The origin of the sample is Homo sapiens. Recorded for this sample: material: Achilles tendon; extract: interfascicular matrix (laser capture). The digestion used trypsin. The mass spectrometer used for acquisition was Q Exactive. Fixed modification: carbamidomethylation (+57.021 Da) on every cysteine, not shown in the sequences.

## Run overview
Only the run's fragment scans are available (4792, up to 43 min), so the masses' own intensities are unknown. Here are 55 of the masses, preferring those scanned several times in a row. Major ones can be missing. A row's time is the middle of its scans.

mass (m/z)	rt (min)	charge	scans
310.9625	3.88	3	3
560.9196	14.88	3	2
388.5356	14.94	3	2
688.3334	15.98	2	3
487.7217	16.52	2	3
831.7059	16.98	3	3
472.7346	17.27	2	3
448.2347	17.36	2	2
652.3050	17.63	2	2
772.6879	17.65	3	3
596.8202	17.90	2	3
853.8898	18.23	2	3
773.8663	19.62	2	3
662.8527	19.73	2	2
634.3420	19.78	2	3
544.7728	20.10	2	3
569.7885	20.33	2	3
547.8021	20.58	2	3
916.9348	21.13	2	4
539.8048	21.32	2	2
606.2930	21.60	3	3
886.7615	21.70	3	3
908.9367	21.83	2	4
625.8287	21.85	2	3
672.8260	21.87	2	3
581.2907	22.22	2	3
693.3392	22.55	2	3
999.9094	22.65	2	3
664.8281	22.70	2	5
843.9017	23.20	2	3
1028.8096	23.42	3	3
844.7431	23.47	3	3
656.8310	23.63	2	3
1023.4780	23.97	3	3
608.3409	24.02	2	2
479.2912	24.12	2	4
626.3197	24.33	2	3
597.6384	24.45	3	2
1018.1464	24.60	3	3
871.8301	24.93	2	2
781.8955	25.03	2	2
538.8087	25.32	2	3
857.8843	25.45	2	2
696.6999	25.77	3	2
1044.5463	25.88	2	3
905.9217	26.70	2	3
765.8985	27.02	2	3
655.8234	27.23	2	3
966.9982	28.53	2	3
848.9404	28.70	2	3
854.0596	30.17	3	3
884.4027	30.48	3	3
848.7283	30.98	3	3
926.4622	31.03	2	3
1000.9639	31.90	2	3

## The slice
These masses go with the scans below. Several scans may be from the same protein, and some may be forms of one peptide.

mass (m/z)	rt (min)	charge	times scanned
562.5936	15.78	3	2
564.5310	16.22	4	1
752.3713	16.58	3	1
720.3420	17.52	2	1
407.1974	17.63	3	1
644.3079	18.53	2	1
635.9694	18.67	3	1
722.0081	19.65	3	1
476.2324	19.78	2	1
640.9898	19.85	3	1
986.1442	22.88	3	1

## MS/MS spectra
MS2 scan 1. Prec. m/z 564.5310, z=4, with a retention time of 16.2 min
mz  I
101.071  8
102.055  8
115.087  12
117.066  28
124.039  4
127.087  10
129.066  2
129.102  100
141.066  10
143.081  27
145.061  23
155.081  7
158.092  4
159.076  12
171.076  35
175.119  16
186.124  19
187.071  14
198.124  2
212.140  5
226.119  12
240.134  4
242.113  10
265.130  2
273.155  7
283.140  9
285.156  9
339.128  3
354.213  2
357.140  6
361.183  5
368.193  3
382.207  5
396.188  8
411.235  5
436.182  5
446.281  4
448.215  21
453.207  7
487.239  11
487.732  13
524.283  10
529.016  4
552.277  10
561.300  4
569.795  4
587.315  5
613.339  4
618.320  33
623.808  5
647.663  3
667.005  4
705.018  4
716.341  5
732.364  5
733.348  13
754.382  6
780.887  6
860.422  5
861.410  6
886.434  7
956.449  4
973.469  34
Plausible peptides:
1) GSP(+15.99)GPQGVKGESGKP(+15.99)GANGLSGER [30%]
2) GSPGP(+15.99)QGVKGESGKP(+15.99)GANGLSGER [5%]
Too few site-determining ions to place the modification firmly.
Source protein: Collagen alpha-1(III) chain (COL3A1, P02461), if the peptide is right
Identified fragments under the best match: 175.119 y1 | 361.183 y3 | 448.215 y4 | 561.300 y5 | 618.320 y6 | 732.364 y7 | 860.422 y9 | 973.469 y10 | 487.239 y10++ | 716.341 y15++ | 647.663 y20+++ | 145.061 b2 | 158.092 y1-NH3 | 956.449 y10-NH3 | 117.066 a2 | 242.113 int P(+15.99)GA | 273.155 int SGK | 283.140 int GPQ | 285.156 int QGV | 382.207 int PQGV | 396.188 int P(+15.99)GPQ | 453.207 int P(+15.99)GPQG | 552.277 int P(+15.99)GPQGV | 101.071 imm(Q) | 102.055 imm(E)

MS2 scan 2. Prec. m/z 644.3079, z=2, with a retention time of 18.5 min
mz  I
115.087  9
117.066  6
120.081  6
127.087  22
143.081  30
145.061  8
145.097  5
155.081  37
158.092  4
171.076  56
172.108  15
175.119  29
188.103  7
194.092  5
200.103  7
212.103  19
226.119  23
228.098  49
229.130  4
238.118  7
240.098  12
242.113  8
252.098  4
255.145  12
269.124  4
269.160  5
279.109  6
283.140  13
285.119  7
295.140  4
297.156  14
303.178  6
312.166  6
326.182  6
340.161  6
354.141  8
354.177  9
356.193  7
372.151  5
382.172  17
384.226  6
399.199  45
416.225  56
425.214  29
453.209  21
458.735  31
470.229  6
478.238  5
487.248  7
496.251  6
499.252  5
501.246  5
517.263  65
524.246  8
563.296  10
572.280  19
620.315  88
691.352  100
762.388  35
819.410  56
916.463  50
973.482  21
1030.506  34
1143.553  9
Plausible peptides:
1) GSP(+15.99)GGPGAAGFP(+15.99)GAR [75%]
Source protein: Collagen alpha-1(III) chain (COL3A1, P02461), if the peptide is right
Identified fragments: 175.119 y1 | 303.178 y3 | 416.225 y4 | 563.296 y5 | 620.315 y6 | 691.352 y7 | 762.388 y8 | 819.410 y9 | 916.463 y10 | 458.735 y10++ | 973.482 y11 | 487.248 y11++ | 1030.506 y12 | 1143.553 y13 | 572.280 y13++ | 145.061 b2 | 372.151 b5 | 158.092 y1-NH3 | 229.130 y2-NH3 | 399.199 y4-NH3 | 240.098 b3-H2O | 354.141 b5-H2O | 117.066 a2 | 115.087 int AA-CO | 127.087 int GP-CO | 143.081 int AA | 155.081 int GP | 171.076 int P(+15.99)G | 200.103 int GAA | 212.103 int GGP | 226.119 int PGA | 228.098 int P(+15.99)GG | 242.113 int P(+15.99)GA | 269.124 int GGPG | 283.140 int GPGA | 297.156 int PGAA | 354.177 int PGAAG | 382.172 int P(+15.99)GGPG | 453.209 int P(+15.99)GGPGA | 501.246 int PGAAGF | 120.081 imm(F)

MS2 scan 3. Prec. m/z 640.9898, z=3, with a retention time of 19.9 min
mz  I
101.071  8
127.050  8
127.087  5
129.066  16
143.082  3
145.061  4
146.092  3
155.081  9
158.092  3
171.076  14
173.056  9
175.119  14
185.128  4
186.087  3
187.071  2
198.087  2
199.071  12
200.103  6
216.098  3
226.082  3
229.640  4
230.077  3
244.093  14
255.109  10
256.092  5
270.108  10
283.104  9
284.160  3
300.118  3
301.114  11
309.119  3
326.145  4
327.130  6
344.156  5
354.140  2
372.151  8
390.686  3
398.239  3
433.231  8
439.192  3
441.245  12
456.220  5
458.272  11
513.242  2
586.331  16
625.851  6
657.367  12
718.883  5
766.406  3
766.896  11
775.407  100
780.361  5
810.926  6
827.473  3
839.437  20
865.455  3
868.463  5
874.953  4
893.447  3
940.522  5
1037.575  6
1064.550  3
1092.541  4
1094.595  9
Plausible peptides:
1) GDAGAP(+15.99)GERGPP(+15.99)GLAGAP(+15.99)GLR [75%]
Source protein: Collagen alpha-1(III) chain (COL3A1, P02461), if the peptide is right
Identified fragments: 175.119 y1 | 458.272 y4 | 229.640 y4++ | 586.331 y6 | 657.367 y7 | 827.473 y9 | 940.522 y10 | 1037.575 y11 | 1094.595 y12 | 625.851 y13++ | 718.883 y15++ | 775.407 y16++ | 810.926 y17++ | 839.437 y18++ | 874.953 y19++ | 173.056 b2 | 244.093 b3 | 301.114 b4 | 372.151 b5 | 158.092 y1-NH3 | 441.245 y4-NH3 | 766.406 y16-H2O++ | 766.896 y16-NH3++ | 226.082 b3-H2O | 283.104 b4-H2O | 354.140 b5-H2O | 780.361 b18-NH3++ | 145.061 a2 | 216.098 a3 | 344.156 a5 | 101.071 int AG-CO | 127.087 int GP-CO | 129.066 int AG | 143.082 int P(+15.99)G-CO | 155.081 int GP | 171.076 int P(+15.99)G | 185.128 int LA | 187.071 int DA | 200.103 int AGA | 284.160 int P(+15.99)GL | 300.118 int P(+15.99)GE | 456.220 int P(+15.99)GER | 513.242 int P(+15.99)GERG

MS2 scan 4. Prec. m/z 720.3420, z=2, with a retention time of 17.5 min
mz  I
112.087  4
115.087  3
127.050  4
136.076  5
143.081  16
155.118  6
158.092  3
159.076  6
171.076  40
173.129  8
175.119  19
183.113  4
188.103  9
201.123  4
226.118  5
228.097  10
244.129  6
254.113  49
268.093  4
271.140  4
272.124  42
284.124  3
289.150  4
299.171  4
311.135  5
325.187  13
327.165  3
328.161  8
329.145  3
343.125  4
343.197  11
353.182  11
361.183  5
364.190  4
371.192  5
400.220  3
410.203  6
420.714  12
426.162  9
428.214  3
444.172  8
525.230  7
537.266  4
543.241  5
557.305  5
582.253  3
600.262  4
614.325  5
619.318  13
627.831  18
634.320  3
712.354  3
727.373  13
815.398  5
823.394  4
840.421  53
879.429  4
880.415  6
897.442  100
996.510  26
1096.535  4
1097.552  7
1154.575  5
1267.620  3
Plausible peptides:
1) GDP(+15.99)GTVGP(+15.99)P(+15.99)GPVGER [90%]
Source protein: Collagen alpha-2(V) chain (COL5A2, P05997)
Identified fragments: 175.119 y1 | 361.183 y3 | 557.305 y5 | 614.325 y6 | 727.373 y7 | 364.190 y7++ | 840.421 y8 | 420.714 y8++ | 897.442 y9 | 996.510 y10 | 1097.552 y11 | 1154.575 y12 | 1267.620 y13 | 634.320 y13++ | 343.125 b4 | 444.172 b5 | 543.241 b6 | 600.262 b7 | 158.092 y1-NH3 | 823.394 y8-NH3 | 879.429 y9-H2O | 880.415 y9-NH3 | 268.093 b3-H2O | 426.162 b5-H2O | 525.230 b6-H2O | 582.253 b7-H2O | 143.081 int P(+15.99)G-CO | 159.076 int GT | 171.076 int P(+15.99)G | 173.129 int TV-CO | 183.113 int TV-H2O | 201.123 int TV | 254.113 int P(+15.99)GT-H2O | 272.124 int P(+15.99)GT | 284.124 int GP(+15.99)P(+15.99) | 371.192 int P(+15.99)GTV | 428.214 int P(+15.99)GTVG | 537.266 int P(+15.99)P(+15.99)GPVG | 112.087 imm(R-NH3)

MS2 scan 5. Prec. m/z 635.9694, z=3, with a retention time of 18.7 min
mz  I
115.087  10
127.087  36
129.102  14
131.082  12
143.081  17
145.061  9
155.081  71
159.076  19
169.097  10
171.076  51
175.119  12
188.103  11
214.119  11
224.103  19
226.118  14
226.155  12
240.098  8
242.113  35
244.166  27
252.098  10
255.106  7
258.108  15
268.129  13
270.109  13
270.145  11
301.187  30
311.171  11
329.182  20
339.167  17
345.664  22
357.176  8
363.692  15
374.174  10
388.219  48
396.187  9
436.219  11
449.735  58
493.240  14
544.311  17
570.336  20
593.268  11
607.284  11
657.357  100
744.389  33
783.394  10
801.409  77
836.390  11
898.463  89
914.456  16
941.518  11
Plausible peptides:
1) DGPP(+15.99)GPAGNTGAPGSP(+15.99)GVSGPK [30%]
Source protein: Collagen alpha-1(III) chain (COL3A1, P02461), if the peptide is right
Identified fragments: 244.166 y2 | 301.187 y3 | 388.219 y4 | 544.311 y6 | 657.357 y7 | 329.182 y7++ | 744.389 y8 | 801.409 y9 | 898.463 y10 | 449.735 y10++ | 270.109 b3 | 129.102 y1-H2O | 226.155 y2-H2O | 363.692 y8-H2O++ | 783.394 y9-H2O | 252.098 b3-H2O | 145.061 a2 | 242.113 a3 | 127.087 int GP-CO | 131.082 int TG-CO | 143.081 int P(+15.99)G-CO | 155.081 int GP | 159.076 int TG | 169.097 int PA | 171.076 int P(+15.99)G | 226.118 int GPA | 240.098 int GSP(+15.99)-H2O | 258.108 int GSP(+15.99) | 268.129 int GPP(+15.99) | 270.145 int P(+15.99)GV | 339.167 int P(+15.99)GPA | 357.176 int SP(+15.99)GV | 396.187 int P(+15.99)GPAG | 436.219 int PP(+15.99)GPA | 493.240 int PP(+15.99)GPAG

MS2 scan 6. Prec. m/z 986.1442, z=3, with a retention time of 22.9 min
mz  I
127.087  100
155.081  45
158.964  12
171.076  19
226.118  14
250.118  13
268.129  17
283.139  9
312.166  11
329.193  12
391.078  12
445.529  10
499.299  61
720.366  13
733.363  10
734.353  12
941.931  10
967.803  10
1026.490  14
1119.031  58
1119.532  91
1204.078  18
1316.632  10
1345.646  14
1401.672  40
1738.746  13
Plausible peptides:
1) GPP(+15.99)GPQGLP(+15.99)GLAGTAGEP(+15.99)GRDGNPGSDGLPGR [35%]
Source protein: Collagen alpha-1(III) chain (COL3A1, P02461), if the peptide is right
Identified fragments: 329.193 y3 | 499.299 y5 | 1026.490 y11 | 734.353 y15++ | 941.931 y20++ | 1119.031 y24++ | 1204.078 y26++ | 1316.632 y28++ | 1401.672 y30++ | 155.081 b2 | 268.129 b3 | 720.366 b8 | 312.166 y3-NH3 | 250.118 b3-H2O | 1119.532 b25-H2O++ | 127.087 a2 | 171.076 int P(+15.99)G | 226.118 int PQ | 283.139 int GPQ

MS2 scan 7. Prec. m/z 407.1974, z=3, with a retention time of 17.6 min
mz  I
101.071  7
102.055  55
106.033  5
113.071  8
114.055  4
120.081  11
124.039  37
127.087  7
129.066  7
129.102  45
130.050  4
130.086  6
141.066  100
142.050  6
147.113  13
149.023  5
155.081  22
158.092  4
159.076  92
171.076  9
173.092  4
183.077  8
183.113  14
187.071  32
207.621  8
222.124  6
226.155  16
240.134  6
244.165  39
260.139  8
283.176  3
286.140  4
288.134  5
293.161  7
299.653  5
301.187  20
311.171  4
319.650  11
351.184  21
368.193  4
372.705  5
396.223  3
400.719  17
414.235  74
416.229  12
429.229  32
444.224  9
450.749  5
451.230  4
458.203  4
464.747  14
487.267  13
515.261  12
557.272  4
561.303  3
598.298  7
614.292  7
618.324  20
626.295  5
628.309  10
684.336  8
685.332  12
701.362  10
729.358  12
Plausible peptides:
1) GQP(+15.99)GVM(+15.99)GFP(+15.99)GPK [70%]
Source protein: Collagen alpha-1(III) chain (COL3A1, P02461) (or a close relative), if the peptide is right
Identified fragments: 147.113 y1 | 244.165 y2 | 301.187 y3 | 414.235 y4 | 207.621 y4++ | 561.303 y5 | 618.324 y6 | 129.102 y1-H2O | 130.086 y1-NH3 | 226.155 y2-H2O | 283.176 y3-H2O | 396.223 y4-H2O | 701.362 y7-CH4SO | 158.092 a2 | 101.071 imm(Q) | 120.081 imm(F)

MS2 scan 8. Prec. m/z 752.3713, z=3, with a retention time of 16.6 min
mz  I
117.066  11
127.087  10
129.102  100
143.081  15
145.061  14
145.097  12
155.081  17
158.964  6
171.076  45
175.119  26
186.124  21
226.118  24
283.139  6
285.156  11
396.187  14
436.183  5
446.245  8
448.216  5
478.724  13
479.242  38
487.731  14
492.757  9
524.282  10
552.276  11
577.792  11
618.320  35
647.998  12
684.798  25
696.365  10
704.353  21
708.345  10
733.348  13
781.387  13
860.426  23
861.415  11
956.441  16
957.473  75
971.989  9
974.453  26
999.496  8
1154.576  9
Plausible peptides:
1) GSP(+15.99)GP(+15.99)QGVKGESGKPGANGLSGER [40%]
Source protein: Collagen alpha-1(III) chain (COL3A1, P02461), if the peptide is right
Identified fragments: 175.119 y1 | 448.216 y4 | 618.320 y6 | 860.426 y9 | 957.473 y10 | 479.242 y10++ | 708.345 y15++ | 999.496 y21++ | 704.353 y22+++ | 145.061 b2 | 117.066 a2 | 226.118 int PGA | 285.156 int QGV

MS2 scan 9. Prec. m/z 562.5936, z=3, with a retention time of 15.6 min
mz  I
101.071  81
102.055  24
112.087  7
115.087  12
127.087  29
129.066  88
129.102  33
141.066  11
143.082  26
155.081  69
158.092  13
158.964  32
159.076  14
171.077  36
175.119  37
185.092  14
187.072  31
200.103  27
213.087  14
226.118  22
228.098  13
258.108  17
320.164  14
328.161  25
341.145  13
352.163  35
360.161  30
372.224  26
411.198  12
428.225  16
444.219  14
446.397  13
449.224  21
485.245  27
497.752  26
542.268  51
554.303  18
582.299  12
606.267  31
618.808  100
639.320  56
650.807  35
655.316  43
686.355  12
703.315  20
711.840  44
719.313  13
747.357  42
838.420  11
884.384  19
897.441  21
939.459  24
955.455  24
Plausible peptides:
1) GAAGEP(+15.99)GRDGVP(+15.99)GGP(+15.99)GMR [20%]
2) GAAGEP(+15.99)GRDGVPGGP(+15.99)GM(+15.99)R [15%]
Too few site-determining ions to place the modification firmly.
Source protein: Collagen alpha-1(III) chain (COL3A1, P02461), if the peptide is right
Identified fragments under the best match: 175.119 y1 | 703.315 y7 | 352.163 y7++ | 650.807 y13++ | 129.066 b2 | 200.103 b3 | 884.384 b10 | 158.092 y1-NH3 | 101.071 a2 | 228.098 int P(+15.99)GG | 258.108 int AGE | 341.145 int P(+15.99)GGP(+15.99) | 428.225 int RDGV | 102.055 imm(E) | 112.087 imm(R-NH3)

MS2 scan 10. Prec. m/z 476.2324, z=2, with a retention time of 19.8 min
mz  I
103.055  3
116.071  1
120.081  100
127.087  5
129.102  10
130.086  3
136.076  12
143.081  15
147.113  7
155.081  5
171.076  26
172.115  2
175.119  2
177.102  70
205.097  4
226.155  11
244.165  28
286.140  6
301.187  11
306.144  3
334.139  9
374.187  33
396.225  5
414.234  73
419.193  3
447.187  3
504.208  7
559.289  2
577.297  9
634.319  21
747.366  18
Plausible peptides:
1) GFP(+15.99)GYP(+15.99)GPK [90%]
Source protein: Collagen alpha-3(VI) chain (COL6A3, P12111)
Identified fragments: 147.113 y1 | 244.165 y2 | 301.187 y3 | 414.234 y4 | 577.297 y5 | 634.319 y6 | 747.366 y7 | 374.187 y7++ | 205.097 b2 | 129.102 y1-H2O | 130.086 y1-NH3 | 226.155 y2-H2O | 396.225 y4-H2O | 177.102 a2 | 127.087 int GP-CO | 143.081 int P(+15.99)G-CO | 155.081 int GP | 171.076 int P(+15.99)G | 334.139 int P(+15.99)GY | 447.187 int P(+15.99)GYP(+15.99) | 504.208 int P(+15.99)GYP(+15.99)G | 120.081 imm(F) | 136.076 imm(Y)

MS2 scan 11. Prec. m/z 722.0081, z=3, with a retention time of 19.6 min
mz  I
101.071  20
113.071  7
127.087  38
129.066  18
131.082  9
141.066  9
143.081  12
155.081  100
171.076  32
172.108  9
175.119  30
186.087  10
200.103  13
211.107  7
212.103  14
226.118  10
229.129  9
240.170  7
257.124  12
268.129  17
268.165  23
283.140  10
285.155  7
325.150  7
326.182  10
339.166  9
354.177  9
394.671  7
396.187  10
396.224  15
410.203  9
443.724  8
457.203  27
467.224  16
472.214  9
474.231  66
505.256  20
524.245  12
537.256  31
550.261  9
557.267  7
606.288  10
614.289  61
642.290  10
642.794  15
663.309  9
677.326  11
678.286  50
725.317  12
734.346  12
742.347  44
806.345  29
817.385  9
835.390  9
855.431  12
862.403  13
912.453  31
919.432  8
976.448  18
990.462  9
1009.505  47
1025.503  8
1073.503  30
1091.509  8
Plausible peptides:
1) GAAGPP(+15.99)GPP(+15.99)GAAGTPGLQGM(+15.99)P(+15.99)GER [65%]
Source protein: Collagen alpha-1(III) chain (COL3A1, P02461), if the peptide is right
Identified fragments: 175.119 y1 | 474.231 y4 | 678.286 y6 | 806.345 y7 | 919.432 y8 | 976.448 y9 | 1073.503 y10 | 537.256 y10++ | 129.066 b2 | 200.103 b3 | 257.124 b4 | 354.177 b5 | 467.224 b6 | 524.245 b7 | 734.346 b9 | 862.403 b11 | 990.462 b13 | 1091.509 b14 | 457.203 y4-NH3 | 557.267 y5-CH4SO | 614.289 y6-CH4SO | 742.347 y7-CH4SO | 394.671 y7-H2O++ | 855.431 y8-CH4SO | 912.453 y9-CH4SO | 1009.505 y10-CH4SO | 505.256 y10-CH4SO++ | 101.071 a2 | 172.108 a3 | 229.129 a4 | 326.182 a5 | 226.118 int AGP | 268.129 int GPP(+15.99) | 268.165 int PGL | 325.150 int GPP(+15.99)G | 339.166 int AGPP(+15.99) | 396.224 int PGLQ | 410.203 int PP(+15.99)GAA

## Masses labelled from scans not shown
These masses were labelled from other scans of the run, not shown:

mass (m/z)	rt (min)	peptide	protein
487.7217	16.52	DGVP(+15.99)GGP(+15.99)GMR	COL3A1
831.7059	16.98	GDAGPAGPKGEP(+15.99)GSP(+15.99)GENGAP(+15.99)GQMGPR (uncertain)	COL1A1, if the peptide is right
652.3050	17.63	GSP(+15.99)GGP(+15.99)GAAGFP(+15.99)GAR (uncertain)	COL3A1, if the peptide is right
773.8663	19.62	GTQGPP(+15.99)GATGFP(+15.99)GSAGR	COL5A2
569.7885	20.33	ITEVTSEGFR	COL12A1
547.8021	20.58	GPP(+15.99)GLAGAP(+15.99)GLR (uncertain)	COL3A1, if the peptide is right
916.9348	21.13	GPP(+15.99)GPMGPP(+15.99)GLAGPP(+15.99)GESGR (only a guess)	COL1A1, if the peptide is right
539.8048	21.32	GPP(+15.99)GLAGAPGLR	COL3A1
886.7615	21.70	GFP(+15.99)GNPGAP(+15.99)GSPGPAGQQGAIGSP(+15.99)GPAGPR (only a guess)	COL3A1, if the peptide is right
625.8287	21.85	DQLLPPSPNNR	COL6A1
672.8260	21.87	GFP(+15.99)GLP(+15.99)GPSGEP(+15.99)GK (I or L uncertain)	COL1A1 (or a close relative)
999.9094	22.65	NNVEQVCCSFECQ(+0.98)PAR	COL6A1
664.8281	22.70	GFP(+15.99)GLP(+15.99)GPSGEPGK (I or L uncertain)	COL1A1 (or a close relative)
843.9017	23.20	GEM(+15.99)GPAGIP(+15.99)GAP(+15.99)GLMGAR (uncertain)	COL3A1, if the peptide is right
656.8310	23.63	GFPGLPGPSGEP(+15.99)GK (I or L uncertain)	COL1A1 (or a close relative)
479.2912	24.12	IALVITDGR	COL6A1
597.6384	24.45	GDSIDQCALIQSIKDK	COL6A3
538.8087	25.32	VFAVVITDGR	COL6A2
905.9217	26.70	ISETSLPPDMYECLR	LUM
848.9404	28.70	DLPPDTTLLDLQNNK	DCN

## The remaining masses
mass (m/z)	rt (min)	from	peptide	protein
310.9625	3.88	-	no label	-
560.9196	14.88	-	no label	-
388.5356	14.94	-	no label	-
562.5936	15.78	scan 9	GAAGEP(+15.99)GRDGVP(+15.99)GGP(+15.99)GMR (only a guess)	COL3A1, if the peptide is right
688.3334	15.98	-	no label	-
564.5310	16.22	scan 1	GSP(+15.99)GPQGVKGESGKP(+15.99)GANGLSGER (only a guess)	COL3A1, if the peptide is right
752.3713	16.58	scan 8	GSP(+15.99)GP(+15.99)QGVKGESGKPGANGLSGER (only a guess)	COL3A1, if the peptide is right
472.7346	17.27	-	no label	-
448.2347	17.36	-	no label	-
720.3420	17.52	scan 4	GDP(+15.99)GTVGP(+15.99)P(+15.99)GPVGER	COL5A2
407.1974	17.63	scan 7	GQP(+15.99)GVM(+15.99)GFP(+15.99)GPK (uncertain)	COL3A1 (or a close relative), if the peptide is right
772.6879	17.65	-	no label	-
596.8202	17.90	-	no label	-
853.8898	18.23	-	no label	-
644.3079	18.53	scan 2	GSP(+15.99)GGPGAAGFP(+15.99)GAR (uncertain)	COL3A1, if the peptide is right
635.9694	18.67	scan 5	DGPP(+15.99)GPAGNTGAPGSP(+15.99)GVSGPK (only a guess)	COL3A1, if the peptide is right
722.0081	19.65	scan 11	GAAGPP(+15.99)GPP(+15.99)GAAGTPGLQGM(+15.99)P(+15.99)GER (uncertain)	COL3A1, if the peptide is right
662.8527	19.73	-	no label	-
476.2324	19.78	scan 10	GFP(+15.99)GYP(+15.99)GPK	COL6A3
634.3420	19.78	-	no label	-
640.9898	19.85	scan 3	GDAGAP(+15.99)GERGPP(+15.99)GLAGAP(+15.99)GLR (uncertain)	COL3A1, if the peptide is right
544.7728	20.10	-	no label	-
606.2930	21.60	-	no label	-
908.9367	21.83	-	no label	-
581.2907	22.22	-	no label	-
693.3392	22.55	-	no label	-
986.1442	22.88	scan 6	GPP(+15.99)GPQGLP(+15.99)GLAGTAGEP(+15.99)GRDGNPGSDGLPGR (only a guess)	COL3A1, if the peptide is right
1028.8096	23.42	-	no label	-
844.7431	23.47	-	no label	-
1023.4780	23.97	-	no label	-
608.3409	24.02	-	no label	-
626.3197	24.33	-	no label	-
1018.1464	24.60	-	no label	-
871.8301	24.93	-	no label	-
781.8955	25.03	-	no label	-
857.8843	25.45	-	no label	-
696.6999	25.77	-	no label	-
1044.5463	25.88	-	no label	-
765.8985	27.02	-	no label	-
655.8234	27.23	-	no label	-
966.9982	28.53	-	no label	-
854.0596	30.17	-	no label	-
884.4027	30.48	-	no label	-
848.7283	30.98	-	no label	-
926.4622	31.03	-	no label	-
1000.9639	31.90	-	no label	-